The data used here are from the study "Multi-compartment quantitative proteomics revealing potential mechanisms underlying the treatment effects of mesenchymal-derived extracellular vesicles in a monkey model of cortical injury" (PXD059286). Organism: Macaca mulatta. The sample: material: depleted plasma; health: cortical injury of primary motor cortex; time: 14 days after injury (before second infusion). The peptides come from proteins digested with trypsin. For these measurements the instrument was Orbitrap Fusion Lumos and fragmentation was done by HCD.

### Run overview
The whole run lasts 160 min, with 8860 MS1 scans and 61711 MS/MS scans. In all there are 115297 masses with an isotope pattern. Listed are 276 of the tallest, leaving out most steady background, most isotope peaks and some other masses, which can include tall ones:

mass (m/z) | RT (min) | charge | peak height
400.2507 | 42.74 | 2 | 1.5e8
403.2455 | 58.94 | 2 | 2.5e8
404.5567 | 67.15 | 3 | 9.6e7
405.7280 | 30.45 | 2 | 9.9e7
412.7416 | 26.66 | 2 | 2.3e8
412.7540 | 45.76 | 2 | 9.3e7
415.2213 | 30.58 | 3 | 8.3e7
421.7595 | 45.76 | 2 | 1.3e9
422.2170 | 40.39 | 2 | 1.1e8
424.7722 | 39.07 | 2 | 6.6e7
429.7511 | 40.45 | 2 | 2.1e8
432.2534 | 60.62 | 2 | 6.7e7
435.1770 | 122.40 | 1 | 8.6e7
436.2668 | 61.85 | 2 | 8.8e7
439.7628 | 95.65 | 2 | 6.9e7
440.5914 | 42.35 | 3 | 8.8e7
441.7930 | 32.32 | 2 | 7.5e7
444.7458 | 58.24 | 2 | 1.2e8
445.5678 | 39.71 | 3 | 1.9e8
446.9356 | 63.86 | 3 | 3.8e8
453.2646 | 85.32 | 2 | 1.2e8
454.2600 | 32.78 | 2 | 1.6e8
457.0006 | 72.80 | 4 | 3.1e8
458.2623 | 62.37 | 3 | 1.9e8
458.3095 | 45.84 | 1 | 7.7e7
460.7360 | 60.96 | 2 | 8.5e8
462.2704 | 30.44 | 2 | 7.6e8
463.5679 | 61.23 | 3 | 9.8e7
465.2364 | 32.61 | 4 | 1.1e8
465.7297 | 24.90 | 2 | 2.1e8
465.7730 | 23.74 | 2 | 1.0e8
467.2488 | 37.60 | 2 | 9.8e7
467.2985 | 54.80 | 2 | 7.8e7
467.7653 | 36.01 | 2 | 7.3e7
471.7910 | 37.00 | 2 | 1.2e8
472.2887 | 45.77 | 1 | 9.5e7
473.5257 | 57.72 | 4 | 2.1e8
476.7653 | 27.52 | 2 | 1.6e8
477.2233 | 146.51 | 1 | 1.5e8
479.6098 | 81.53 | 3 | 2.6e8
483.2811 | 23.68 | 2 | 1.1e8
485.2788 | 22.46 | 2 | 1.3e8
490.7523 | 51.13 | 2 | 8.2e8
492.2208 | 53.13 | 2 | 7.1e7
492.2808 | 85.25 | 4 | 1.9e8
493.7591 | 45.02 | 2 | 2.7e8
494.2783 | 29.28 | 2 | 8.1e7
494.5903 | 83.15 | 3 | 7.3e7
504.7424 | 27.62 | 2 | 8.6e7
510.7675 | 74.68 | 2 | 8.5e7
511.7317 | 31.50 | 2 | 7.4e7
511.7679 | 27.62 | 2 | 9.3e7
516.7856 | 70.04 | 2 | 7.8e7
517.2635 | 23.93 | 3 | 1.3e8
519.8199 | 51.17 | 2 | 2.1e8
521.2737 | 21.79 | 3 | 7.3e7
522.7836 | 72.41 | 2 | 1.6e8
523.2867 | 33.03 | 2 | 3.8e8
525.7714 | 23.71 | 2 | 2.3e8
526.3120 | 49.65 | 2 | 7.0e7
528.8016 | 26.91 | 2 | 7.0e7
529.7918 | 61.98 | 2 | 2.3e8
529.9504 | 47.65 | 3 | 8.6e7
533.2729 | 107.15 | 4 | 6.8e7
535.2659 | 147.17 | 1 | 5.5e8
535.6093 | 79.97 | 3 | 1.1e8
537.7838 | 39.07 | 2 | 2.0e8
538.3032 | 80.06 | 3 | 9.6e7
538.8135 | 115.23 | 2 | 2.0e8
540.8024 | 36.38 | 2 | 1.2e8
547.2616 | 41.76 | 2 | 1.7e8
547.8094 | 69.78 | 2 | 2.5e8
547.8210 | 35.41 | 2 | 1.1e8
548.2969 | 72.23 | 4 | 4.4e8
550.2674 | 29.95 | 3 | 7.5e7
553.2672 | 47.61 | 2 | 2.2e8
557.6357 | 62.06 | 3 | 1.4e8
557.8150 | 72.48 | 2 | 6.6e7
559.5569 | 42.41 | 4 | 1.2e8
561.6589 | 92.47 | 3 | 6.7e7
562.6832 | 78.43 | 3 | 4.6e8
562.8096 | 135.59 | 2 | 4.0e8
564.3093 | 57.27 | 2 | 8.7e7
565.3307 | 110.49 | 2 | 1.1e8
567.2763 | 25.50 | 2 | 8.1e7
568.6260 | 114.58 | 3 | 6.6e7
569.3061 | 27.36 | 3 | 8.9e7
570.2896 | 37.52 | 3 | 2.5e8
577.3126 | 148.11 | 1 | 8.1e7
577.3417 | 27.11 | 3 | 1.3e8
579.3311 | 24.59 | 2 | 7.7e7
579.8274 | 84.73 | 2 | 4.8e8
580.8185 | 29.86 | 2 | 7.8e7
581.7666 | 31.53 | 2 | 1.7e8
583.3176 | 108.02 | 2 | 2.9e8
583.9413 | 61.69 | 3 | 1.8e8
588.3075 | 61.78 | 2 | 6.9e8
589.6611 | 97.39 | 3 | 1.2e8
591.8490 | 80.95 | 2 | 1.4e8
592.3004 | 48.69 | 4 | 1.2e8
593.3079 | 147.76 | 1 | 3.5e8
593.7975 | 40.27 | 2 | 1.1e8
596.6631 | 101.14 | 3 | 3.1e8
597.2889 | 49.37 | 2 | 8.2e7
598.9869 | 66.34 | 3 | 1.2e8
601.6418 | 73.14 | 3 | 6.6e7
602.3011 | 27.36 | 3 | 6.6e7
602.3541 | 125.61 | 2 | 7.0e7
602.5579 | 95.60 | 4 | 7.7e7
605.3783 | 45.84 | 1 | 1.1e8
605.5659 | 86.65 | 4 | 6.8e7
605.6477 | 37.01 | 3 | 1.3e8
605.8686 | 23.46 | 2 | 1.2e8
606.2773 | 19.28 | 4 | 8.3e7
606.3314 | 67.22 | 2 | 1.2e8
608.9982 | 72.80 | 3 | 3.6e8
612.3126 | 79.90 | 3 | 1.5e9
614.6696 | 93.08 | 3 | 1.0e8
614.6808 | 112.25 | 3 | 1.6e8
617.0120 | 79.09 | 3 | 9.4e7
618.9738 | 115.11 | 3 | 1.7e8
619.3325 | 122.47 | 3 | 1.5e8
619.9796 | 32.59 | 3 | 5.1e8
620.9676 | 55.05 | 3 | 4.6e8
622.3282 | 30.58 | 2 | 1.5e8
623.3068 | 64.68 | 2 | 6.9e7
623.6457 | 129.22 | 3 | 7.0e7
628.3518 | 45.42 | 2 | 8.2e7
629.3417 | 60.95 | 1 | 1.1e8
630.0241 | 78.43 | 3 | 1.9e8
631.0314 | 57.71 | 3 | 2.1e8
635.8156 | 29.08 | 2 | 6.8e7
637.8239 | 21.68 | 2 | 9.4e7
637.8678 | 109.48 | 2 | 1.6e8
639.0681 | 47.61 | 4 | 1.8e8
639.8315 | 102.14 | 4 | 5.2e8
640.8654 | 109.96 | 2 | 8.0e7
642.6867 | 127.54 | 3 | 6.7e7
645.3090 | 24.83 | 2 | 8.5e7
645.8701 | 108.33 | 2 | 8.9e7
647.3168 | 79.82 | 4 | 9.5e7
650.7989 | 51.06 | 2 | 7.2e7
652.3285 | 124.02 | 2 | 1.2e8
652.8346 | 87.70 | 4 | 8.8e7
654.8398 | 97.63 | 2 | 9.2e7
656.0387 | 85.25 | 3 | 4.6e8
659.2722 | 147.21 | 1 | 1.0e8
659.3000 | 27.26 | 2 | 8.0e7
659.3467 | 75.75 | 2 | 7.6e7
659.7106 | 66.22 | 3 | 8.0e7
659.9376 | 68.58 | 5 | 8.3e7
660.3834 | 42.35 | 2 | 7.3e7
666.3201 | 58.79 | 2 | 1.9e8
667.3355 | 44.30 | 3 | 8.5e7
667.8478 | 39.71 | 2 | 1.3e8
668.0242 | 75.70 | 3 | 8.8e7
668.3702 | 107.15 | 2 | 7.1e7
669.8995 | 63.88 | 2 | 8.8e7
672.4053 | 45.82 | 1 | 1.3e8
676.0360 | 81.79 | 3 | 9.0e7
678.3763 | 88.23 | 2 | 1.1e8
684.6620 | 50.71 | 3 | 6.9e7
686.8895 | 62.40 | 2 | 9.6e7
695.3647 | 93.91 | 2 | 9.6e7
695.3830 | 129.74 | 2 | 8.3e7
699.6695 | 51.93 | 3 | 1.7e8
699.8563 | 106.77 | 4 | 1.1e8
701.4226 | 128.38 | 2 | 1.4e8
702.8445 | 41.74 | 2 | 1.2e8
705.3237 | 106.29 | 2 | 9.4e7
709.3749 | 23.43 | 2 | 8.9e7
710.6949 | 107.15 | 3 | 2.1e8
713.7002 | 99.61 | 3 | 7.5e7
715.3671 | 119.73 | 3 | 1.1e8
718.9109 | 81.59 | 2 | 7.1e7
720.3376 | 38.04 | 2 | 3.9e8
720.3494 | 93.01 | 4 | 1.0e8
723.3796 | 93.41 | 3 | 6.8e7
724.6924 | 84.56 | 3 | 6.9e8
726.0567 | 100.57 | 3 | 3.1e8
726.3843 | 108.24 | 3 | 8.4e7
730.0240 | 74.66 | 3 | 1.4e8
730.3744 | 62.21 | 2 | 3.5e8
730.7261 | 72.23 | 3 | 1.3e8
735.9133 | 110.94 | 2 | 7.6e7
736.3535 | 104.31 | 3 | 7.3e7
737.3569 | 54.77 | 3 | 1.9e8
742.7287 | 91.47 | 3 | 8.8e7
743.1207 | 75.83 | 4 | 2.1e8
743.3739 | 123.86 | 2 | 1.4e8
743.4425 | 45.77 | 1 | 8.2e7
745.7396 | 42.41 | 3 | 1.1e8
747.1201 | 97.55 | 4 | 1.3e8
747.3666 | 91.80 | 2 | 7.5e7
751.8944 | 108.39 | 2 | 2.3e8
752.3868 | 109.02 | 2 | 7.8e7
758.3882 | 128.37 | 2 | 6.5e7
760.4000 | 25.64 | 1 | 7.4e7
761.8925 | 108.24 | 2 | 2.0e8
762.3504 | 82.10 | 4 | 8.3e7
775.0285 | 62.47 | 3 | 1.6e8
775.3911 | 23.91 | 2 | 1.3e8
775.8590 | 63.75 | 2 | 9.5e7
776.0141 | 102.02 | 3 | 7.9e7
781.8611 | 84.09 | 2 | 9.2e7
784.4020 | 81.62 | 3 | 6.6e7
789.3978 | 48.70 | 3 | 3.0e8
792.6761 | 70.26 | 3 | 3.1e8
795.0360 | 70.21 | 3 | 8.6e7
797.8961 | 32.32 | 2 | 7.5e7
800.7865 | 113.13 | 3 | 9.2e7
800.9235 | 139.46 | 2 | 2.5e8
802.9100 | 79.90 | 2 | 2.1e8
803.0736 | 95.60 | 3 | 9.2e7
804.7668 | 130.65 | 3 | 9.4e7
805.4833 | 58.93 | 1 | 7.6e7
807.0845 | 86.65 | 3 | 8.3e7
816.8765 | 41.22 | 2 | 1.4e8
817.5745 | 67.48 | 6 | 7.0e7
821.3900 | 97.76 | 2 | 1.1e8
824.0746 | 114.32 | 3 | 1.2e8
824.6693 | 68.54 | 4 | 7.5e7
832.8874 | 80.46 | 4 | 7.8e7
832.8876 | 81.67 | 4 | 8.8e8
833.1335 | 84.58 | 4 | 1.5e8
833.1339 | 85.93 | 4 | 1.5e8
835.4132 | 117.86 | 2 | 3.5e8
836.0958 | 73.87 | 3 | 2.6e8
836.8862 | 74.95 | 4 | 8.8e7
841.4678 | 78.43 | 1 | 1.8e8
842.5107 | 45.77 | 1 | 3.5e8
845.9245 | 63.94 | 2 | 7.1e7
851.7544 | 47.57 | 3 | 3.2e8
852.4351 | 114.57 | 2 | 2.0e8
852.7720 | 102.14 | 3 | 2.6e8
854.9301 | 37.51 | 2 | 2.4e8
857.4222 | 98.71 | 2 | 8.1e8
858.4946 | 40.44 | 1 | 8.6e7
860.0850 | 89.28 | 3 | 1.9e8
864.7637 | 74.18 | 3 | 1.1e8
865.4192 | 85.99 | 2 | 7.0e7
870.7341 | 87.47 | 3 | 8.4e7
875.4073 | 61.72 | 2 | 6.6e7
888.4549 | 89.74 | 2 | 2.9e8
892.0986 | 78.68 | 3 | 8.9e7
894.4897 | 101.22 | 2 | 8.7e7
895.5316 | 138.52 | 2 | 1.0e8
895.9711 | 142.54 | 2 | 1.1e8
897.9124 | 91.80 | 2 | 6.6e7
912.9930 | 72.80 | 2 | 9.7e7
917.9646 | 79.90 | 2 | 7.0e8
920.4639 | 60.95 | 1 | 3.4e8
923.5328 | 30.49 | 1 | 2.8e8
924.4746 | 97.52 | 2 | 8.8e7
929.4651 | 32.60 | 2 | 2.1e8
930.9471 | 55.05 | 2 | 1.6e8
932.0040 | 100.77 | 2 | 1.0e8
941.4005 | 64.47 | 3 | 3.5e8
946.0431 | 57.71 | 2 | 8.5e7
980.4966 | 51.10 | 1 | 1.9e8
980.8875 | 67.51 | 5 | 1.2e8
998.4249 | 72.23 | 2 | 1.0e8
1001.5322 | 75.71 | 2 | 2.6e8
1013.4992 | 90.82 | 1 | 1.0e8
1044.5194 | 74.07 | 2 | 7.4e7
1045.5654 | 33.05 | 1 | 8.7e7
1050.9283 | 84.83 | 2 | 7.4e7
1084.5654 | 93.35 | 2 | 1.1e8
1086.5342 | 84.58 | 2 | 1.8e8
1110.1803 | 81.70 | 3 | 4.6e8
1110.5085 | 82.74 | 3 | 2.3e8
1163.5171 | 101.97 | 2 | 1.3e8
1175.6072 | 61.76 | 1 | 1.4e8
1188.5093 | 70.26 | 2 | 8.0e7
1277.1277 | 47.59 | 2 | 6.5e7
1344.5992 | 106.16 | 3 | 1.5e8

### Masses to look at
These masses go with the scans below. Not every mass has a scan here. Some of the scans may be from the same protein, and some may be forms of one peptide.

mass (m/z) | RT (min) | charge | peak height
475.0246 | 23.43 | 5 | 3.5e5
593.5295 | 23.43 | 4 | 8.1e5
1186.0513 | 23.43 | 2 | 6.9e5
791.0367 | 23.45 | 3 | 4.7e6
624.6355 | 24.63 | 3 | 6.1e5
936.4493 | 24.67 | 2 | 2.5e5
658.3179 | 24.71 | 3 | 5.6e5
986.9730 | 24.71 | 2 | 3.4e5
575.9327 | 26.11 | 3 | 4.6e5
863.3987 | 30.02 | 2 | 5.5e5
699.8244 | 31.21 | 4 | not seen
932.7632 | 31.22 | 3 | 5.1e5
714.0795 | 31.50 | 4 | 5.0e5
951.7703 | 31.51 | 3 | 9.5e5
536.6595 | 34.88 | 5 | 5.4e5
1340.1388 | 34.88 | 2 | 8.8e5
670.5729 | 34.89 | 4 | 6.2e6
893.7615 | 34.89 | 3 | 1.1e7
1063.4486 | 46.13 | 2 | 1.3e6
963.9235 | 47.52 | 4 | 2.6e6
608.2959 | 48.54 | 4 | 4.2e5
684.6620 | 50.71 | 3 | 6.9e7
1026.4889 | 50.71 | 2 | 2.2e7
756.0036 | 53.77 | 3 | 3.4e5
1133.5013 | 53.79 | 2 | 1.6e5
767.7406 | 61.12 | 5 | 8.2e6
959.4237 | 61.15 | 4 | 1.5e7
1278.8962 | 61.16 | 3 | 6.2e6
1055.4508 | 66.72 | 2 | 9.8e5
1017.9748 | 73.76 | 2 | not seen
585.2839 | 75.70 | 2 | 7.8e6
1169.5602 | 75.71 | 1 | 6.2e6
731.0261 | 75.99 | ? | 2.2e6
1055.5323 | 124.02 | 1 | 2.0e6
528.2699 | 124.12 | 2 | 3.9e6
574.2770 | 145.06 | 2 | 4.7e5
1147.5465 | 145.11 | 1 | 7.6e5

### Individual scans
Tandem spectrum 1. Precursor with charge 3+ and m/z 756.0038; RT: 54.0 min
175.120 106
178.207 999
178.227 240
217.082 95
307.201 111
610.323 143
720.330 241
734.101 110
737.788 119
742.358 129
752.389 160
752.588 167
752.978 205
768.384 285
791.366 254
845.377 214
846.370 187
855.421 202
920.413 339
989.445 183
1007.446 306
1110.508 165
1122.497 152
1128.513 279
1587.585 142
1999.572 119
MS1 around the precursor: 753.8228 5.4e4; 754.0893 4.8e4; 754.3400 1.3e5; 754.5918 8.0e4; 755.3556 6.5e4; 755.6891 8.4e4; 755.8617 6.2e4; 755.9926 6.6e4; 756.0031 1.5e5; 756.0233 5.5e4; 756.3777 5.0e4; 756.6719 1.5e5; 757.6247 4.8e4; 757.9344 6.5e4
Ion assignments: 217.082 internal SE | 610.323 y5 | 720.330 b6 | 768.384 y7 | 791.366 b7 | 855.421 y8 | 920.413 b8 | 989.445 b9-H2O | 1007.446 b9 | 1110.508 y11-H2O | 1128.513 y11
Best match: REFASEAESMGSESGTFTNTK 90%
Protein: Fibrinogen alpha chain (FGA, F6UZ60)

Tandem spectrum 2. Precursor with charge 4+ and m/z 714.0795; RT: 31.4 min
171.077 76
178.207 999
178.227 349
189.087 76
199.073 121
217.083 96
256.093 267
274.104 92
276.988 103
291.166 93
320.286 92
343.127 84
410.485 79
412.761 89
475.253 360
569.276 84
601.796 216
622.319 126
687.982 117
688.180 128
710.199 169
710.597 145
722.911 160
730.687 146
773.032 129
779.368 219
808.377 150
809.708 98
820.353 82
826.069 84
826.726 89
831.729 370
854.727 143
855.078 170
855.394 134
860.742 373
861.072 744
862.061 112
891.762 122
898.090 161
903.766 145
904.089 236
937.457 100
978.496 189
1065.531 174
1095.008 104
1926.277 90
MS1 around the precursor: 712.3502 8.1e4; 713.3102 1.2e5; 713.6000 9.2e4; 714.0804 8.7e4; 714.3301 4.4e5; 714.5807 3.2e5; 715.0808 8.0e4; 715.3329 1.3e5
Ion assignments: 256.093 b3-H2O | 274.104 b3 | 291.166 y3 | 343.127 b4-H2O | 475.253 y5 | 601.796 y12^2 | 622.319 y6 | 831.729 y24^3 | 860.742 y25^3 | 861.072 y25^3 M+1 | 903.766 y26^3 | 978.496 y10 | 1065.531 y11
Best match: GSESGTFTNTKETSSHHSGVAEFPSSGK 90%
Protein: Fibrinogen alpha chain (FGA, F6UZ60)

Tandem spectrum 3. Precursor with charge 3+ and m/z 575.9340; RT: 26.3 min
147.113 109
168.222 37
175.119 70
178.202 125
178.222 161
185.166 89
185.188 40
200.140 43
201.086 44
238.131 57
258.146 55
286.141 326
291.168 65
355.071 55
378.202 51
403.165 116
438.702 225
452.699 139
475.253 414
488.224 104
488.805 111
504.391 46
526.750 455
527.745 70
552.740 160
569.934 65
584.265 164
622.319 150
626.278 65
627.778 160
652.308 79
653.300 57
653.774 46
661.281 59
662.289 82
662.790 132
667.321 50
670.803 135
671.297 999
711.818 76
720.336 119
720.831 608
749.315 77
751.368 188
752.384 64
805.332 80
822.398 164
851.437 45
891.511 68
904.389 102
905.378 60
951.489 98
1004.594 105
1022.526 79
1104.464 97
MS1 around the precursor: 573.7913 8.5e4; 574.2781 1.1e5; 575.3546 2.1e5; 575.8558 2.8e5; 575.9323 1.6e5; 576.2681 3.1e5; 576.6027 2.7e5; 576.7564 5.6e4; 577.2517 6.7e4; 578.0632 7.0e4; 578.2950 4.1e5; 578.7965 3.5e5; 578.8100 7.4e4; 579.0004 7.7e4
Relative to scan 2, this peptide measures about 1127.51 Da lighter. The peaks in common include scan 2's y3, y5 and y6.
Ion assignments: 147.113 y1 | 238.131 y5^2 | 291.168 y3 | 378.202 y4 | 403.165 b8^2 | 452.699 b9^2 | 475.253 y5 | 488.224 b10^2 | 552.740 b11^2 | 569.934 parent-H2O^3 | 622.319 y6 | 626.278 b12^2 | 661.281 b6 | 751.368 y7 | 805.332 b8 | 822.398 y8 | 904.389 b9 | 1104.464 b11
Best match: (pyro)-ETSSHHSGVAEFPSSGK 55%
Protein: Fibrinogen alpha chain (FGA, F6UZ60), if the peptide is right

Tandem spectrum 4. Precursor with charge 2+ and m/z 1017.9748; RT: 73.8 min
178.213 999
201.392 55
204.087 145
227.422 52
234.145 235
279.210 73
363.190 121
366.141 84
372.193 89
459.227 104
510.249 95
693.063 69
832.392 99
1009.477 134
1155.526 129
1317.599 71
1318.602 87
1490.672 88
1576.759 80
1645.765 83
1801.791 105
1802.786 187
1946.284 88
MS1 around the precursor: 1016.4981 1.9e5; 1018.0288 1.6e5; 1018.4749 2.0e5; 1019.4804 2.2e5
Ion assignments: 234.145 y2 | 363.190 y3 | 372.193 b3 | 459.227 b4 | 510.249 y4 | 832.392 y15^2 | 1009.477 parent-NH3^2 | 1317.599 y11 | 1318.602 y11 M+1 | 1645.765 y15-H2O | 1801.791 b16 | 1802.786 b16 M+1
Best match: (pyro)-QFISSTAYNREGSTFESK 90%
Protein: Fibrinogen alpha chain (FGA, F6UZ60)

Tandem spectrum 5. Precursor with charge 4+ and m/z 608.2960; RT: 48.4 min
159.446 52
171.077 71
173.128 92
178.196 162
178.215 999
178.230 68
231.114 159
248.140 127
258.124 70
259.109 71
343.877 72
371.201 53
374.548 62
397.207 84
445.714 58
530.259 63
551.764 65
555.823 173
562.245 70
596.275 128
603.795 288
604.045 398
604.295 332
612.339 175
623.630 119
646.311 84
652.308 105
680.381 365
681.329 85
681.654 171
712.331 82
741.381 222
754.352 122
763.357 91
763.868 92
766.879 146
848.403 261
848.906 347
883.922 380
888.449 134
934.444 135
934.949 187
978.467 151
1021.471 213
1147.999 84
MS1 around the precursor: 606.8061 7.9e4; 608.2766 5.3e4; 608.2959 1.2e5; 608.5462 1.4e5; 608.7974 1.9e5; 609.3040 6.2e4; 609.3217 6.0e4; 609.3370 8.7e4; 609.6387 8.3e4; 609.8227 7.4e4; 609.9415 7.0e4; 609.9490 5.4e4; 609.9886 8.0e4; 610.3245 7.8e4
Ion assignments: 248.140 a2 | 258.124 b2-H2O | 259.109 b2-NH3 | 371.201 b3-H2O | 397.207 y3 | 530.259 y9-NH3^2 | 603.795 parent-H2O^4 | 604.045 parent-NH3^4 | 604.295 parent-NH3^4 M+1 | 612.339 y5 | 646.311 b6-H2O | 652.308 y17^3 | 681.329 y18^3 | 712.331 b13-H2O^2 | 741.381 y6 | 763.357 b14-NH3^2 | 766.879 y13^2 | 848.403 y14^2 | 848.906 y14^2 M+1 | 883.922 y15^2 | 888.449 y7 | 934.444 y16^2 | 934.949 y16^2 M+1 | 1021.471 y18^2
Best match: QFISSTAYNREGSTFESKSYK 99%
Protein: Fibrinogen alpha chain (FGA, F6UZ60)

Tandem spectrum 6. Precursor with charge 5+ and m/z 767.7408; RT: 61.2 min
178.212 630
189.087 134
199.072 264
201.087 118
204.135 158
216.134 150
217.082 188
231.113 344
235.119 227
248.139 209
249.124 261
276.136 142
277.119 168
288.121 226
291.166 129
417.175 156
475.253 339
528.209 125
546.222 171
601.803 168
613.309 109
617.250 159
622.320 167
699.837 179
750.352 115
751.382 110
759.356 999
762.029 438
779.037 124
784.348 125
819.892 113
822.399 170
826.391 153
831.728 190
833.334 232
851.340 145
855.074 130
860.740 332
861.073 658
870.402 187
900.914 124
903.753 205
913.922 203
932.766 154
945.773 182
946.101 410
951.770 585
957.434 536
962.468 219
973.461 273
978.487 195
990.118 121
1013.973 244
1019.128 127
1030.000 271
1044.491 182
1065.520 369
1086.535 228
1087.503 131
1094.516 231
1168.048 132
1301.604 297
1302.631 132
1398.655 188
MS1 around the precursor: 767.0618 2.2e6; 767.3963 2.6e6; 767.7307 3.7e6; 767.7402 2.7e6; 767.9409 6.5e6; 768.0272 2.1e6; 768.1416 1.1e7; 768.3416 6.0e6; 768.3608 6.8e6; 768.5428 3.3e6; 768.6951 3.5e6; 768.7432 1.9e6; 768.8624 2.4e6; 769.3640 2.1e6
Relative to scan 2, this peptide measures about 981.38 Da heavier. Recurring here: that scan's y5, y6, y10, y11, y12^2, y24^3, y25^3 and y26^3.
Ion assignments: 204.135 y2 | 249.124 a2 | 277.119 b2 | 288.121 internal ASE | 291.166 y3 | 417.175 b4-H2O | 475.253 y5 | 546.222 b5-H2O | 601.803 y12^2 | 617.250 b6-H2O | 622.320 y6 | 779.037 y22^3 | 822.399 y8 | 831.728 y24^3 | 833.334 b8-H2O | 851.340 b8 | 860.740 y25^3 | 861.073 y25^3 M+1 | 903.753 y26^3 | 932.766 y27^3 | 951.770 y28^3 | 978.487 y10 | 1065.520 y11 | 1094.516 y21^2 | 1168.048 y22^2 | 1398.655 y27^2
Best match: EFASEAESMGSESGTFTNTKETSSHHSGVAEFPSSGK 90%
Protein: Fibrinogen alpha chain (FGA, F6UZ60)

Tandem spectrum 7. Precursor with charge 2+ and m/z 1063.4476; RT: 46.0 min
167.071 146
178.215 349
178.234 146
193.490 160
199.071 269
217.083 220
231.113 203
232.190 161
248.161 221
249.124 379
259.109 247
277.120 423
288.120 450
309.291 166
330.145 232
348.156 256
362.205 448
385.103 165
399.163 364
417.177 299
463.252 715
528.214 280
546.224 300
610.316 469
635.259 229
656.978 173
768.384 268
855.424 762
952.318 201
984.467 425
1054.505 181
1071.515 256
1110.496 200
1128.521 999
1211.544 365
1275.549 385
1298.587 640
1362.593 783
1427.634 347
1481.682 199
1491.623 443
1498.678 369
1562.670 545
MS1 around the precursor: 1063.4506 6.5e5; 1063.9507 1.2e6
Relative to scan 1, this peptide measures about 140.11 Da lighter. The peaks in common include that scan's y5, y7, y8 and y11.
Ion assignments: 199.071 internal SE-H2O | 217.083 internal SE | 248.161 y2 | 249.124 a2 | 259.109 b2-H2O | 277.120 b2 | 288.120 internal ASE | 330.145 b3-H2O | 348.156 b3 | 362.205 y3 | 417.177 b4-H2O | 463.252 y4 | 546.224 b5-H2O | 610.316 y5 | 635.259 b6 | 768.384 y7 | 855.424 y8 | 984.467 y9 | 1071.515 y10 | 1110.496 y11-H2O | 1128.521 y11 | 1275.549 y12 | 1298.587 y13-CH4SO | 1362.593 y13 | 1427.634 y14-CH4SO | 1491.623 y14 | 1498.678 y15-CH4SO | 1562.670 y15
Best match: EFASEAESM(ox)GSESGTFTNTK 99%
Protein: Fibrinogen alpha chain (FGA, F6UZ60)

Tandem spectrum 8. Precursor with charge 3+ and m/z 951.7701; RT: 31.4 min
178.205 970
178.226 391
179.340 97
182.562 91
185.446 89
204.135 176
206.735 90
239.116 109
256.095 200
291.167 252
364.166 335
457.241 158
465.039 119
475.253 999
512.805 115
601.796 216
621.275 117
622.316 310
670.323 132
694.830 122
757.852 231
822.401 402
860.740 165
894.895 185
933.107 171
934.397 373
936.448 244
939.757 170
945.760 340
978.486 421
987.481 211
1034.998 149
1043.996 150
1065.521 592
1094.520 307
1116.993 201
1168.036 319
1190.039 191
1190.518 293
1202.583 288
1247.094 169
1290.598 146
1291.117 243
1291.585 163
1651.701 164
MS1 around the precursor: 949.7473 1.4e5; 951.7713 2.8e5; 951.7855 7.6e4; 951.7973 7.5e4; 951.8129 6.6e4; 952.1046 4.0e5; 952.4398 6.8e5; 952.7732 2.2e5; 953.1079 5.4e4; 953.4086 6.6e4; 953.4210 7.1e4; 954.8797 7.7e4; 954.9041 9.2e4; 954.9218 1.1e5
Same neutral mass as scan 2, at another charge and at about the same time. Recurring here: that scan's y3, y5, y6, y10, y11, y12^2 and y25^3.
Ion assignments: 204.135 y2 | 256.095 b3-H2O | 291.167 y3 | 457.241 y5-H2O | 475.253 y5 | 601.796 y12^2 | 622.316 y6 | 670.323 y13^2 | 822.401 y8 | 860.740 y25^3 | 894.895 b17^2 | 936.448 y18^2 | 945.760 parent-H2O^3 | 978.486 y10 | 1034.998 y20-H2O^2 | 1043.996 y20^2 | 1065.521 y11 | 1094.520 y21^2 | 1190.039 b23^2 | 1202.583 y12 | 1247.094 y24^2 | 1290.598 y25^2
Best match: GSESGTFTNTKETSSHHSGVAEFPSSGK 99%
Protein: Fibrinogen alpha chain (FGA, F6UZ60)

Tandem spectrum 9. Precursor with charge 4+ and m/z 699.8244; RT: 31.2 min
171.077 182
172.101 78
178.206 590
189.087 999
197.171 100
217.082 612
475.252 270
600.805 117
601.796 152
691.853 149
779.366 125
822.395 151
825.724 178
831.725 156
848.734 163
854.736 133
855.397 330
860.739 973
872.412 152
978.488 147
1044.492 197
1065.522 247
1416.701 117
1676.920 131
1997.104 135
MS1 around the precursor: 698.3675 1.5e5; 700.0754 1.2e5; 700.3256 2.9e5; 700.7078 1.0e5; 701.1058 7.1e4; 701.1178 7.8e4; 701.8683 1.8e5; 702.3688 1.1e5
Compared with scan 8, the neutral mass is about 57.02 Da lighter. Recurring here: scan 8's y5, y8, y10, y11, y12^2 and y25^3.
Ion assignments: 189.087 a2 | 217.082 b2 | 475.252 y5 | 601.796 y12^2 | 822.395 y8 | 831.725 y24^3 | 860.739 y25^3 | 978.488 y10 | 1065.522 y11
Best match: SESGTFTNTKETSSHHSGVAEFPSSGK 90%
Protein: Fibrinogen alpha chain (FGA, F6UZ60)

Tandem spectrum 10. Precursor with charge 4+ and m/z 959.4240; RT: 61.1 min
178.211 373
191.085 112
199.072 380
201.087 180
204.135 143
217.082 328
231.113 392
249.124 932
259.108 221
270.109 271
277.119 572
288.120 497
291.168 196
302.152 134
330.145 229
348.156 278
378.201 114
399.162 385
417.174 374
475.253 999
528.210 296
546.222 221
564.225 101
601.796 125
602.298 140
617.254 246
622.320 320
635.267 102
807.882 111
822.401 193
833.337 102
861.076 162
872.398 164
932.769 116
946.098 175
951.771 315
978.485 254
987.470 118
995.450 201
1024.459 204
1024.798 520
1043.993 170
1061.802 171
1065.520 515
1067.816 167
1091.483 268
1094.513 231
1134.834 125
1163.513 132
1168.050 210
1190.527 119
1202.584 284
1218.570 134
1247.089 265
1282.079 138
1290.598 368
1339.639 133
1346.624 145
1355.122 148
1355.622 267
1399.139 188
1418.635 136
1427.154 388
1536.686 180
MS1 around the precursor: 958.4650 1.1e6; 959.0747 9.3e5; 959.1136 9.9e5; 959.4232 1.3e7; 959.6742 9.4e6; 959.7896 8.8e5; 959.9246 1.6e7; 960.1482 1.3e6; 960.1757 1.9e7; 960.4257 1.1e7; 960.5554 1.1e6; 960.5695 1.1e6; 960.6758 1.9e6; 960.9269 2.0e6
The same neutral mass as scan 6, at another charge and at about the same time. The peaks in common include that scan's y8, y10, y11, y12^2, y21^2, y22^2, y27^3 and y28^3.
Ion assignments: 199.072 internal SE-H2O | 201.087 internal EA | 204.135 y2 | 217.082 internal SE | 249.124 a2 | 259.108 b2-H2O | 270.109 internal ASE-H2O | 277.119 b2 | 288.120 internal ASE | 291.168 y3 | 330.145 b3-H2O | 348.156 b3 | 378.201 y4 | 417.174 b4-H2O | 475.253 y5 | 546.222 b5-H2O | 564.225 b5 | 601.796 y12^2 | 602.298 y12^2 M+1 | 617.254 b6-H2O | 622.320 y6 | 635.267 b6 | 807.882 y16^2 | 822.401 y8 | 833.337 b8-H2O | 872.398 y17^2 | 932.769 y27^3 | 951.771 y28^3 | 978.485 y10 | 995.450 y29^3 | 1024.459 y30^3 | 1024.798 y30^3 M+1 | 1043.993 y20^2 | 1065.520 y11 | 1094.513 y21^2 | 1168.050 y22^2 | 1202.584 y12 | 1218.570 y23^2 | 1247.089 y24^2 | 1282.079 y25-NH3^2 | 1290.598 y25^2 | 1339.639 y13 | 1346.624 y26-NH3^2 | 1355.122 y26^2 | 1355.622 y26^2 M+1 | 1418.635 y28-NH3^2 | 1427.154 y28^2
Best match: EFASEAESMGSESGTFTNTKETSSHHSGVAEFPSSGK 99%
Protein: Fibrinogen alpha chain (FGA, F6UZ60)

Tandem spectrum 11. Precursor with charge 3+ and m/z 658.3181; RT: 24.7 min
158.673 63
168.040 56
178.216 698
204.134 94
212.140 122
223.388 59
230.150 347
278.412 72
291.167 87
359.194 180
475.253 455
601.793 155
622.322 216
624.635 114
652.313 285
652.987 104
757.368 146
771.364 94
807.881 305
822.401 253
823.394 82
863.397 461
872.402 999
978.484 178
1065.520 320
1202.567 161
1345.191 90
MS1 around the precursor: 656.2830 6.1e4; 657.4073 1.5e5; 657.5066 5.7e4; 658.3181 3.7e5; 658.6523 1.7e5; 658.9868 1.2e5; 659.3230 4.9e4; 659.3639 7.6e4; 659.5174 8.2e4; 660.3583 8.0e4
Compared with scan 9, the neutral mass is about 823.34 Da lighter. Recurring here: scan 9's y5, y8, y10, y11 and y12^2.
Ion assignments: 204.134 y2 | 212.140 b2-H2O | 230.150 b2 | 291.167 y3 | 359.194 b3 | 475.253 y5 | 601.793 y12^2 | 622.322 y6 | 624.635 y18^3 | 652.313 parent-H2O^3 | 771.364 b7 | 807.881 y16^2 | 822.401 y8 | 863.397 y17-H2O^2 | 872.402 y17^2 | 978.484 y10 | 1065.520 y11 | 1202.567 y12
Best match: TKETSSHHSGVAEFPSSGK 99%
Protein: Fibrinogen alpha chain (FGA, F6UZ60)

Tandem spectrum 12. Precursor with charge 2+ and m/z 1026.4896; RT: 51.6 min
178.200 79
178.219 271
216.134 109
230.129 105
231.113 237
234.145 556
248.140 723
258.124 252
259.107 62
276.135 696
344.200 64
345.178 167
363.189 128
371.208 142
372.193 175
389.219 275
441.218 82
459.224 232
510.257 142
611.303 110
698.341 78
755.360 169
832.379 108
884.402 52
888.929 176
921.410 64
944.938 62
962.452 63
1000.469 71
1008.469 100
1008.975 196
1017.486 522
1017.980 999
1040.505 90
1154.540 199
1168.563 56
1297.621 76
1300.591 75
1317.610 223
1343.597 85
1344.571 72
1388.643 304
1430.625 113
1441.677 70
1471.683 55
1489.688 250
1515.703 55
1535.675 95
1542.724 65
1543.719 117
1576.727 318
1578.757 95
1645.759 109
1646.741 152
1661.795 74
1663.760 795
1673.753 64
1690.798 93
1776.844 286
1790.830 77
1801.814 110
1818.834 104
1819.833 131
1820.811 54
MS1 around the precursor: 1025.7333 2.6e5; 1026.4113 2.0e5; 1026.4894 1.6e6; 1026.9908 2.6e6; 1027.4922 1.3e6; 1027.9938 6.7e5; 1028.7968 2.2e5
Against scan 4, the neutral mass is about 17.03 Da heavier. Shared peaks include that scan's y2, y3, y4, y11 and y15^2. Shifted by that mass: scan 4's b3 to 389.219, b16 to 1818.834.
Ion assignments: 216.134 y2-H2O | 234.145 y2 | 248.140 a2 | 258.124 b2-H2O | 259.107 b2-NH3 | 276.135 b2 | 345.178 y3-H2O | 363.189 y3 | 371.208 b3-H2O | 372.193 b3-NH3 | 389.219 b3 | 459.224 b4-NH3 | 510.257 y4 | 611.303 y5 | 698.341 y6 | 755.360 y7 | 832.379 y15^2 | 884.402 y8 | 888.929 y16^2 | 962.452 y17^2 | 1017.486 parent-H2O^2 | 1017.980 parent-NH3^2 | 1040.505 y9 | 1154.540 y10 | 1297.621 b11 | 1300.591 y11-NH3 | 1317.610 y11 | 1388.643 y12 | 1441.677 b13 | 1471.683 y13-H2O | 1489.688 y13 | 1542.724 b14 | 1543.719 b14 M+1 | 1576.727 y14 | 1645.759 y15-H2O | 1646.741 y15-NH3 | 1663.760 y15 | 1776.844 y16 | 1790.830 a16 | 1801.814 b16-NH3 | 1818.834 b16 | 1819.833 b16 M+1
Best match: QFISSTAYNREGSTFESK 99%
Protein: Fibrinogen alpha chain (FGA, F6UZ60)

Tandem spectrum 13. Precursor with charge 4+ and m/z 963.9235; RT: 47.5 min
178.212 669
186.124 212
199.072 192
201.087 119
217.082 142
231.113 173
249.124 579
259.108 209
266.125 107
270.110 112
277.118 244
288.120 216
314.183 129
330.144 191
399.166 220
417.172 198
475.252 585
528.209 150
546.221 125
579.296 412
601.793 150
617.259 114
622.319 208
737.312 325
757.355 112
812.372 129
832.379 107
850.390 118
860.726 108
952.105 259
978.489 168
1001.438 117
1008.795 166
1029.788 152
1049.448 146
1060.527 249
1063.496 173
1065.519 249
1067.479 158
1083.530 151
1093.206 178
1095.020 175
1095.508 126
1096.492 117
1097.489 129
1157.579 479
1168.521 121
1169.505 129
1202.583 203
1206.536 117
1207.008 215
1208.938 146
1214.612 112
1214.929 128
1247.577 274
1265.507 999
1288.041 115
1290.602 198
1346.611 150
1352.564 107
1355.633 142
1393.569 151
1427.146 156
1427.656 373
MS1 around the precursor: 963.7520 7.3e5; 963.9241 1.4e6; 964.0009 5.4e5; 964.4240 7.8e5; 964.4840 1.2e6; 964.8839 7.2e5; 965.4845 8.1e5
Ion assignments: 186.124 y2-H2O | 249.124 a2 | 259.108 b2-H2O | 270.110 internal ASE-H2O | 277.118 b2 | 288.120 internal ASE | 330.144 b3-H2O | 417.172 b4-H2O | 475.252 y5 | 546.221 b5-H2O | 601.793 y12^2 | 617.259 b6-H2O | 622.319 y6 | 757.355 y15^2 | 860.726 y25^3 | 978.489 y10 | 1029.788 y30^3 | 1065.519 y11 | 1096.492 y32^3 | 1168.521 y34^3 | 1202.583 y12 | 1290.602 y25^2 | 1346.611 y26-NH3^2 | 1393.569 b26^2 | 1427.146 y28^2 | 1427.656 y28^2 M+1
Best match: EFASEAESM(ox)GSESGTFTNTKETSSHHSGVAEFPSSGK as its M+2 isotope 90%
Protein: Fibrinogen alpha chain (FGA, F6UZ60)

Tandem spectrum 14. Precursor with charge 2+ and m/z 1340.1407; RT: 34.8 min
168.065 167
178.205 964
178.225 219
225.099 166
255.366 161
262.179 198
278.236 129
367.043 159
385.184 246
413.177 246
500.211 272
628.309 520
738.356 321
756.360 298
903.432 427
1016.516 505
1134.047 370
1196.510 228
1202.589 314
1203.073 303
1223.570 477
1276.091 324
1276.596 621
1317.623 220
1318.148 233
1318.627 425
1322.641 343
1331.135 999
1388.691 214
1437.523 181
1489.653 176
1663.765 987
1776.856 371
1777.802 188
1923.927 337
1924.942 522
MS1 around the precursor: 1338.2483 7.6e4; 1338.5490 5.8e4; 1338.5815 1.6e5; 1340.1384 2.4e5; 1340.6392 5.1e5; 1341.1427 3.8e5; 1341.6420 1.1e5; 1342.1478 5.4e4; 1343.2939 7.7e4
Compared with scan 12, the neutral mass is about 627.30 Da heavier. The peaks in common include that scan's y11, y15 and y16. Shifted by that mass, divided by the ion's charge: scan 12's b2 to 903.432 (b8 here), b3 to 1016.516 (b9 here), b11 to 1924.942 (b17 here), y16^2 to 1202.589 (y21^2 here).
Ion assignments: 225.099 internal SH | 385.184 a4 | 413.177 b4 | 500.211 b5 | 628.309 b6 | 738.356 b7-H2O | 756.360 b7 | 903.432 b8 | 1016.516 b9 | 1134.047 y20^2 | 1202.589 y21^2 | 1223.570 b22^2 | 1317.623 y11 | 1331.135 parent-H2O^2 | 1663.765 y15 | 1776.856 y16 | 1923.927 y17 | 1924.942 b17
Best match: TSSHSKQFISSTAYNREGSTFESK 90%
Protein: Fibrinogen alpha chain (FGA, F6UZ60)

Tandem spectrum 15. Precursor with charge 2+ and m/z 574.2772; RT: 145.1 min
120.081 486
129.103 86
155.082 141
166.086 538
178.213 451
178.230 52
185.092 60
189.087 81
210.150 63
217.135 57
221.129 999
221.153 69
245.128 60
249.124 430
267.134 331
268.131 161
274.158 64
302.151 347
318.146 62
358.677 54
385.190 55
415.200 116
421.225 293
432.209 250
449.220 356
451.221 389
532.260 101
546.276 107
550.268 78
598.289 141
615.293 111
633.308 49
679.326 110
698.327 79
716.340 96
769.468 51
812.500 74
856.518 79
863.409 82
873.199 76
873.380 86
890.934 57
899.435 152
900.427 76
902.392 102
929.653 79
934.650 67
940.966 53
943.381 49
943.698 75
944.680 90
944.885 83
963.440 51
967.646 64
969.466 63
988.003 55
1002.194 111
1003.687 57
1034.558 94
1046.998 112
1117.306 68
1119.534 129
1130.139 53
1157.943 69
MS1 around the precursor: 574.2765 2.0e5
Ion assignments: 120.081 Imm-F | 155.082 internal PG | 166.086 y1 | 185.092 internal PS | 189.087 internal ST | 217.135 internal FP-CO | 221.129 a2 | 245.128 internal FP | 249.124 b2 | 267.134 y2 | 302.151 internal FPG | 385.190 b4-H2O | 449.220 internal FPGF | 451.221 y4 | 532.260 b5-H2O | 546.276 internal PGFFP | 550.268 b5 | 598.289 y5 | 633.308 internal PGFFPS | 679.326 b6-H2O | 863.409 b8-H2O | 899.435 y8
Best match: TFPGFFPSTF 99%
Protein: Fibrinogen alpha chain (FGA, F6UZ60)

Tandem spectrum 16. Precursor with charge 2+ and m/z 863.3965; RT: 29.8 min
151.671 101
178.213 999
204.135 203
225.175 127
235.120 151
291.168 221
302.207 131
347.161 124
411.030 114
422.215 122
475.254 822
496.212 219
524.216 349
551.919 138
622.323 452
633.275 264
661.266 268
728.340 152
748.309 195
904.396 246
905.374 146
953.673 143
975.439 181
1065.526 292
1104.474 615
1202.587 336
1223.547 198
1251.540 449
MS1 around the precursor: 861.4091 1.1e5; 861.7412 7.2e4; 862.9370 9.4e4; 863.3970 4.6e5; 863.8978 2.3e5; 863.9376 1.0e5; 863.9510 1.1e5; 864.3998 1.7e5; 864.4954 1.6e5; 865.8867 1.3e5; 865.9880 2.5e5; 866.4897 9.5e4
Compared with scan 11, this peptide measures about 247.15 Da lighter. Recurring here: that scan's y2, y3, y5, y6, y11 and y12. Shifted by that mass: scan 11's b7 to 524.216 (b5 here).
Ion assignments: 204.135 y2 | 291.168 y3 | 475.254 y5 | 524.216 b5 | 622.323 y6 | 633.275 a6 | 661.266 b6 | 748.309 b7 | 904.396 b9 | 975.439 b10 | 1065.526 y11 | 1104.474 b11 | 1202.587 y12 | 1223.547 a12 | 1251.540 b12
Best match: (pyro)-ETSSHHSGVAEFPSSGK 75%
Protein: Fibrinogen alpha chain (FGA, F6UZ60), if the peptide is right

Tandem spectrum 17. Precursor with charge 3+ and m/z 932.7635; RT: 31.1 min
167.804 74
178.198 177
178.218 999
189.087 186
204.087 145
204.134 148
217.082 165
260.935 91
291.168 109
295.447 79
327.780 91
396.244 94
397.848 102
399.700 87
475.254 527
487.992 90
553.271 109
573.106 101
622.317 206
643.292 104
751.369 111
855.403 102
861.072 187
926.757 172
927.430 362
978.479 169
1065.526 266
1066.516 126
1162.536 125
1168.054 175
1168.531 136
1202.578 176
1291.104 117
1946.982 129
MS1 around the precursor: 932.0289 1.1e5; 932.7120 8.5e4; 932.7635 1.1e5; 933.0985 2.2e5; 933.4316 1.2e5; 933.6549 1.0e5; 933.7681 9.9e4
The same neutral mass as scan 9, in a different charge state and at about the same time. Recurring here: scan 9's b2, y5, y10 and y11.
Ion assignments: 189.087 a2 | 204.134 y2 | 217.082 b2 | 291.168 y3 | 475.254 y5 | 622.317 y6 | 751.369 y7 | 926.757 parent-H2O^3 | 927.430 y18-H2O^2 | 978.479 y10 | 1065.526 y11 | 1168.054 y22^2 | 1202.578 y12
Best match: SESGTFTNTKETSSHHSGVAEFPSSGK 90%
Protein: Fibrinogen alpha chain (FGA, F6UZ60)

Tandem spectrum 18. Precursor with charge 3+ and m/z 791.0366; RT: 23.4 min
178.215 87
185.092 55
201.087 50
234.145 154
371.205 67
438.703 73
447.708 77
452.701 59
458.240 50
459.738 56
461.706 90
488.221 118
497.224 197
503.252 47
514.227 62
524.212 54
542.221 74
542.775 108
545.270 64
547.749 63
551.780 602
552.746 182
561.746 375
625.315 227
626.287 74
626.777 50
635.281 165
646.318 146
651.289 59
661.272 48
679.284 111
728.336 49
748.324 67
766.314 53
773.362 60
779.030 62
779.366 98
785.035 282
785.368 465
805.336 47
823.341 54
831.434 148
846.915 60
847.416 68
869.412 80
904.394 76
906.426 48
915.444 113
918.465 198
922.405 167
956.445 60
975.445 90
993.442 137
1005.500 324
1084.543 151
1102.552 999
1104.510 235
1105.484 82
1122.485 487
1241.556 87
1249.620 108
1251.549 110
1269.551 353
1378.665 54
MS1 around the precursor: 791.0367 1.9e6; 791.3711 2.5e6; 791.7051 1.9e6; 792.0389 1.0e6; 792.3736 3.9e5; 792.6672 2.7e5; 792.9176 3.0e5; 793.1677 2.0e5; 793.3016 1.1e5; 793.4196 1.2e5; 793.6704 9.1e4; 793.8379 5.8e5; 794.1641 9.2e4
Ion assignments: 185.092 internal PS | 201.087 internal AE | 234.145 y2 | 371.205 y3 | 452.701 b9-H2O^2 | 458.240 y4 | 459.738 y9^2 | 461.706 b9^2 | 488.221 b10-H2O^2 | 497.224 b10^2 | 503.252 y10^2 | 514.227 a5 | 524.212 b5-H2O | 542.221 b5 | 542.775 y11-H2O^2 | 545.270 y5 | 551.780 y11^2 | 552.746 b11-H2O^2 | 561.746 b11^2 | 625.315 y12^2 | 635.281 b12^2 | 646.318 y6 | 651.289 a6 | 661.272 b6-H2O | 679.284 b6 | 766.314 b7 | 785.035 parent-H2O^3 | 785.368 parent-NH3^3 | 823.341 b8 | 831.434 y8 | 846.915 y17^2 | 847.416 y17^2 M+1 | 904.394 b9-H2O | 915.444 y18^2 | 918.465 y9 | 922.405 b9 | 993.442 b10 | 1005.500 y10 | 1084.543 y11-H2O | 1102.552 y11 | 1122.485 b11 | 1241.556 a12 | 1249.620 y12 | 1251.549 b12-H2O | 1269.551 b12 | 1378.665 y13
Best match: ETSSHHSGVAEFPSSGKTSSHSK 99%
Protein: Fibrinogen alpha chain (FGA, F6UZ60)

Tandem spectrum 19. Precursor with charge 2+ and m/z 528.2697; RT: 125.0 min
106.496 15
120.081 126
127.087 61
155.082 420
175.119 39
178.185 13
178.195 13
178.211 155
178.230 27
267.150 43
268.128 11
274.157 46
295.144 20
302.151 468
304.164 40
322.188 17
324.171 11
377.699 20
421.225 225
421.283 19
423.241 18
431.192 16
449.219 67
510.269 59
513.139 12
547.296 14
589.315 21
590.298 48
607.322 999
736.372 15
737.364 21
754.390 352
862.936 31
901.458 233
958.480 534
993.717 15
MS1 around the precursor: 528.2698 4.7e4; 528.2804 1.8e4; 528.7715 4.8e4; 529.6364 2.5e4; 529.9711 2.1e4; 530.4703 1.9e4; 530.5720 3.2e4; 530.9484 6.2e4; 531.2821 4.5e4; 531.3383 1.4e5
Ion assignments: 120.081 Imm-F | 127.087 a2 | 155.082 b2 | 175.119 y1 | 267.150 internal FF-CO | 274.157 a3 | 295.144 internal FF | 302.151 b3 | 304.164 y5^2 | 322.188 y2 | 377.699 y6^2 | 421.225 a4 | 423.241 y3 | 449.219 b4 | 510.269 y4 | 589.315 y5-H2O | 590.298 y5-NH3 | 607.322 y5 | 736.372 y6-H2O | 737.364 y6-NH3 | 754.390 y6 | 901.458 y7 | 958.480 y8
Best match: PGFFPSTFR 99%
Protein: Fibrinogen alpha chain (FGA, F6UZ60)

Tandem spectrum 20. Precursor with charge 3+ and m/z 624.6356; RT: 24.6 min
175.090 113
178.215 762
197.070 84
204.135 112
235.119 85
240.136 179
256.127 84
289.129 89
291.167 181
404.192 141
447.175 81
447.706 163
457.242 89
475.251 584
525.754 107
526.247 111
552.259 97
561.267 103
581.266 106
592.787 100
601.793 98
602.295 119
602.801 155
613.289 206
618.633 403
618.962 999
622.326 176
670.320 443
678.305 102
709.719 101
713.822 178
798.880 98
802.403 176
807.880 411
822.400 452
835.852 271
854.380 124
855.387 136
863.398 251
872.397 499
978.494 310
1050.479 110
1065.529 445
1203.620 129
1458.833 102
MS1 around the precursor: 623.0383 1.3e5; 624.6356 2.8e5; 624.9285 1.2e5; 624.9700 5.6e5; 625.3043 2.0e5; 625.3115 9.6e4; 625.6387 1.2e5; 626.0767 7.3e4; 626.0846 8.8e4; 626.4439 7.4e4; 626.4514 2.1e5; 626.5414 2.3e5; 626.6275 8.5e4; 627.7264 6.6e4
Compared with scan 11, the neutral mass is about 101.05 Da lighter. Recurring here: scan 11's y5, y6, y8, y10, y11, y12^2, y16^2 and y17^2. Shifted by that mass: that scan's b7 to 670.320 (b6 here).
Ion assignments: 204.135 y2 | 240.136 b2-H2O | 291.167 y3 | 404.192 b7^2 | 447.706 b8^2 | 457.242 y5-H2O | 475.251 y5 | 525.754 b10^2 | 552.259 b11-H2O^2 | 561.267 b11^2 | 592.787 y12-H2O^2 | 601.793 y12^2 | 602.295 y12^2 M+1 | 602.801 y12^2 M+2 | 618.633 parent-H2O^3 | 618.962 parent-NH3^3 | 622.326 y6 | 670.320 b6 | 798.880 y16-H2O^2 | 807.880 y16^2 | 822.400 y8 | 854.380 b17-H2O^2 | 863.398 b17^2 | 872.397 y17^2 | 978.494 y10 | 1065.529 y11
Best match: KETSSHHSGVAEFPSSGK 99%
Protein: Fibrinogen alpha chain (FGA, F6UZ60)

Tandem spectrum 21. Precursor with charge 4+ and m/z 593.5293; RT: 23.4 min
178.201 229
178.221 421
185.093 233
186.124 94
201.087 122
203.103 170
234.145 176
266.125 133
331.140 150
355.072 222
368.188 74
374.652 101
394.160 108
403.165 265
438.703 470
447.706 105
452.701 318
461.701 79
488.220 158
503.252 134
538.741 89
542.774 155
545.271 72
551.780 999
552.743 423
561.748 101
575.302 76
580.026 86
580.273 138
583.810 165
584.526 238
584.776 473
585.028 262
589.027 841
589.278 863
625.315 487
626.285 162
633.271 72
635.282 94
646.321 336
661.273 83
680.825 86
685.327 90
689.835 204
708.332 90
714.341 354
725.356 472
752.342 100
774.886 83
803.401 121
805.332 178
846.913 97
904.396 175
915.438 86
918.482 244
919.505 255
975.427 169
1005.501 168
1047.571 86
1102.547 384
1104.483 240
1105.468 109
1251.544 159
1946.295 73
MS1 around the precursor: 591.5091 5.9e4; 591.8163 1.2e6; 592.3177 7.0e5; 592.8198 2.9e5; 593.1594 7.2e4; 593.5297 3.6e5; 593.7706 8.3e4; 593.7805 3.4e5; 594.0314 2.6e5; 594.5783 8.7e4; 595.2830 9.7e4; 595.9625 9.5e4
Same neutral mass as scan 18, in a different charge state and at about the same time. The peaks in common include scan 18's y6, y10, y10^2, y11, y11^2, y12^2, y17^2 and y18^2.
Ion assignments: 185.093 internal PS | 186.124 internal GK | 201.087 internal AE | 203.103 a2 | 234.145 y2 | 331.140 b6-H2O^2 | 368.188 y11^3 | 374.652 b7-H2O^2 | 403.165 b8-H2O^2 | 452.701 b9-H2O^2 | 461.701 b9^2 | 488.220 b10-H2O^2 | 503.252 y10^2 | 542.774 y11-H2O^2 | 545.271 y5 | 551.780 y11^2 | 552.743 b11-H2O^2 | 561.748 b11^2 | 589.027 parent-H2O^4 | 589.278 parent-NH3^4 | 625.315 y12^2 | 626.285 b12-H2O^2 | 635.282 b12^2 | 646.321 y6 | 661.273 b6-H2O | 680.825 y13-H2O^2 | 685.327 y20^3 | 689.835 y13^2 | 714.341 y21^3 | 725.356 y14^2 | 774.886 y15^2 | 803.401 y16^2 | 805.332 b8-H2O | 846.913 y17^2 | 904.396 b9-H2O | 915.438 y18^2 | 975.427 b10-H2O | 1005.501 y10 | 1102.547 y11 | 1104.483 b11-H2O | 1251.544 b12-H2O
Best match: ETSSHHSGVAEFPSSGKTSSHSK 99%
Protein: Fibrinogen alpha chain (FGA, F6UZ60)

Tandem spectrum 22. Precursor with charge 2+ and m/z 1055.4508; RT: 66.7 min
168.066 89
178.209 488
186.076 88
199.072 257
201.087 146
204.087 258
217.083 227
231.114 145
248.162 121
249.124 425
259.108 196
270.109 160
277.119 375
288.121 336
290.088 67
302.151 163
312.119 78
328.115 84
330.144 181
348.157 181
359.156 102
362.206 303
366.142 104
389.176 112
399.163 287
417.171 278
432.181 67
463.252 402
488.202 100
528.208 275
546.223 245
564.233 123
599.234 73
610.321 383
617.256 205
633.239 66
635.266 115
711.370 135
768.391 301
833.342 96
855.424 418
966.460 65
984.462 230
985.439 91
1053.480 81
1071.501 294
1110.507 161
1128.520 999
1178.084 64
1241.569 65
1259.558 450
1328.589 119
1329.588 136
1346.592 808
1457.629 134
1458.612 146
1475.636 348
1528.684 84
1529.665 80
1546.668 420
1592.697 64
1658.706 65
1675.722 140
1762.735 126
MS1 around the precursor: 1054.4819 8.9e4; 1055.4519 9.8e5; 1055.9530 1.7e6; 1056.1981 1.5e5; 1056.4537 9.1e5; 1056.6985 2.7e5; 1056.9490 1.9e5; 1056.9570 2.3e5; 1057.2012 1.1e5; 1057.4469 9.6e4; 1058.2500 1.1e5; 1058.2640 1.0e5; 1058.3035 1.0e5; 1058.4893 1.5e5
Relative to scan 7, this peptide measures about 15.99 Da lighter. Recurring here: scan 7's y3, y4, y5, y7, y8, y9, y10 and y11. Moved by the same mass: that scan's y12 to 1259.558, y13 to 1346.592, y14 to 1475.636, y15 to 1546.668.
Ion assignments: 199.072 internal SE-H2O | 201.087 internal EA | 217.083 internal SE | 248.162 y2 | 249.124 a2 | 259.108 b2-H2O | 270.109 internal ASE-H2O | 277.119 b2 | 288.121 internal ASE | 330.144 b3-H2O | 348.157 b3 | 359.156 internal ASEA | 362.206 y3 | 463.252 y4 | 546.223 b5-H2O | 564.233 b5 | 610.321 y5 | 617.256 b6-H2O | 635.266 b6 | 711.370 y6 | 768.391 y7 | 833.342 b8-H2O | 855.424 y8 | 966.460 y9-H2O | 984.462 y9 | 1053.480 y10-H2O | 1071.501 y10 | 1110.507 y11-H2O | 1128.520 y11 | 1259.558 y12 | 1328.589 y13-H2O | 1329.588 y13-H2O M+1 | 1346.592 y13 | 1457.629 y14-H2O | 1458.612 y14-NH3 | 1475.636 y14 | 1546.668 y15 | 1658.706 y16-NH3 | 1675.722 y16 | 1762.735 y17
Best match: EFASEAESMGSESGTFTNTK 99%
Protein: Fibrinogen alpha chain (FGA, F6UZ60)

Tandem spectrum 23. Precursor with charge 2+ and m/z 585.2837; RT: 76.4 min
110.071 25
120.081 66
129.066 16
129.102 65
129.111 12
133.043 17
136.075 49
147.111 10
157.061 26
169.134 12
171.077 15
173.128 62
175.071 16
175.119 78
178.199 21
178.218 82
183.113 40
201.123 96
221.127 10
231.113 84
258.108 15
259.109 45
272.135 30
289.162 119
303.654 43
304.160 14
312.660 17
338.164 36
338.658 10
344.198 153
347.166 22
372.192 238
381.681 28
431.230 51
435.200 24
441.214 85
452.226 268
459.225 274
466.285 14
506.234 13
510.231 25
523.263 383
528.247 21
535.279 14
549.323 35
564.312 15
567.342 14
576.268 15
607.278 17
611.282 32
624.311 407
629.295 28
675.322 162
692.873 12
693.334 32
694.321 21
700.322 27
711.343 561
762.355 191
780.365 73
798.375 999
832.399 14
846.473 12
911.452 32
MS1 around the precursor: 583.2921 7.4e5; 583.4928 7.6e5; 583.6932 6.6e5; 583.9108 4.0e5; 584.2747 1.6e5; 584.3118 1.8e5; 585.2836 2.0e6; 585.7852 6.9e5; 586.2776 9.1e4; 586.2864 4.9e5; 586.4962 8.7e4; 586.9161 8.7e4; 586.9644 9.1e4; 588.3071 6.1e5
Against scan 4, the neutral mass is about 865.38 Da lighter. Shared peaks include that scan's b3 and b4. Shifted by that mass: that scan's y11 to 452.226 (y3 here).
Ion assignments: 120.081 Imm-F | 136.075 Imm-Y | 157.061 internal SS-H2O | 173.128 internal IS-CO | 175.071 internal SS | 175.119 y1 | 183.113 internal IS-H2O | 201.123 internal IS | 231.113 a2 | 259.109 b2 | 272.135 y2-NH3 | 289.162 y2 | 303.654 y5-H2O^2 | 312.660 y5^2 | 344.198 a3 | 347.166 y6-H2O^2 | 372.192 b3 | 431.230 a4 | 435.200 y3-NH3 | 441.214 b4-H2O | 452.226 y3 | 459.225 b4 | 506.234 y4-NH3 | 523.263 y4 | 528.247 b5-H2O | 607.278 y5-NH3 | 624.311 y5 | 629.295 b6-H2O | 693.334 y6-H2O | 694.321 y6-NH3 | 711.343 y6 | 780.365 y7-H2O | 798.375 y7 | 911.452 y8
Best match: (pyro)-QFISSTAYNR 99%
Protein: Fibrinogen alpha chain (FGA, F6UZ60)

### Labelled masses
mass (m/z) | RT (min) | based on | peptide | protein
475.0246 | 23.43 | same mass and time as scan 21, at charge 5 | ETSSHHSGVAEFPSSGKTSSHSK | FGA
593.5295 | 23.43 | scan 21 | ETSSHHSGVAEFPSSGKTSSHSK | FGA
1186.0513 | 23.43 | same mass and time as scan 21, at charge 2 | ETSSHHSGVAEFPSSGKTSSHSK | FGA
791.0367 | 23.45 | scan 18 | ETSSHHSGVAEFPSSGKTSSHSK | FGA
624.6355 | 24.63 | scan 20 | KETSSHHSGVAEFPSSGK | FGA
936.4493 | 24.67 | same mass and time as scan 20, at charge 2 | KETSSHHSGVAEFPSSGK | FGA
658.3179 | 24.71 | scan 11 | TKETSSHHSGVAEFPSSGK | FGA
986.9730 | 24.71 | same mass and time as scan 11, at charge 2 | TKETSSHHSGVAEFPSSGK | FGA
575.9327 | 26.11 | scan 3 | (pyro)-ETSSHHSGVAEFPSSGK (uncertain) | FGA, if the peptide is right
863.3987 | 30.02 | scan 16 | (pyro)-ETSSHHSGVAEFPSSGK (uncertain) | FGA, if the peptide is right
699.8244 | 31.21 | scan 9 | SESGTFTNTKETSSHHSGVAEFPSSGK | FGA
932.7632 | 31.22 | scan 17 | SESGTFTNTKETSSHHSGVAEFPSSGK | FGA
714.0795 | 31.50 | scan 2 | GSESGTFTNTKETSSHHSGVAEFPSSGK | FGA
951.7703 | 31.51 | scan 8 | GSESGTFTNTKETSSHHSGVAEFPSSGK | FGA
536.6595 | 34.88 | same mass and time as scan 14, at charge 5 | TSSHSKQFISSTAYNREGSTFESK | FGA
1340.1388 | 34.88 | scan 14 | TSSHSKQFISSTAYNREGSTFESK | FGA
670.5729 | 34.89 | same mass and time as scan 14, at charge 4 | TSSHSKQFISSTAYNREGSTFESK | FGA
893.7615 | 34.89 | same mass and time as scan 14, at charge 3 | TSSHSKQFISSTAYNREGSTFESK | FGA
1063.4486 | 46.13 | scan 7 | EFASEAESM(ox)GSESGTFTNTK | FGA
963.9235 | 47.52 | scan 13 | EFASEAESM(ox)GSESGTFTNTKETSSHHSGVAEFPSSGK as its M+2 isotope | FGA
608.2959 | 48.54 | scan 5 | QFISSTAYNREGSTFESKSYK | FGA
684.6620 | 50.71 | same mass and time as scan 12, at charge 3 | QFISSTAYNREGSTFESK | FGA
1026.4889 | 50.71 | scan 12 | QFISSTAYNREGSTFESK | FGA
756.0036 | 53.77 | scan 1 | REFASEAESMGSESGTFTNTK | FGA
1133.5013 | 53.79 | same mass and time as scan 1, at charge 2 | REFASEAESMGSESGTFTNTK | FGA
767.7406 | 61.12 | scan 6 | EFASEAESMGSESGTFTNTKETSSHHSGVAEFPSSGK | FGA
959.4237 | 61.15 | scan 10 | EFASEAESMGSESGTFTNTKETSSHHSGVAEFPSSGK | FGA
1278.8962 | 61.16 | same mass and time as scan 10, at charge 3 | EFASEAESMGSESGTFTNTKETSSHHSGVAEFPSSGK | FGA
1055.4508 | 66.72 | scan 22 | EFASEAESMGSESGTFTNTK | FGA
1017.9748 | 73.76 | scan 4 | (pyro)-QFISSTAYNREGSTFESK | FGA
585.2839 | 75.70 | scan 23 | (pyro)-QFISSTAYNR | FGA
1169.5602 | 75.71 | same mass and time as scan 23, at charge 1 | (pyro)-QFISSTAYNR | FGA
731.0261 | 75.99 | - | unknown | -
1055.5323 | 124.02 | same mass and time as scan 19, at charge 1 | PGFFPSTFR | FGA
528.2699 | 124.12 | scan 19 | PGFFPSTFR | FGA
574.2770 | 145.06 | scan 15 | TFPGFFPSTF | FGA
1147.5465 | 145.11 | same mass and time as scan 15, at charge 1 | TFPGFFPSTF | FGA

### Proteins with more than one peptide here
- Scans 1, 2, 4, 5, 6, 7, 8, 9, 10, 11, 12, 13, 14, 15, 17, 18, 19, 20, 21, 22 and 23: 14 peptides of Fibrinogen alpha chain (FGA, F6UZ60). These scans cover residues 590-664 of its 928 residues. Scans 3 and 16 may belong here too.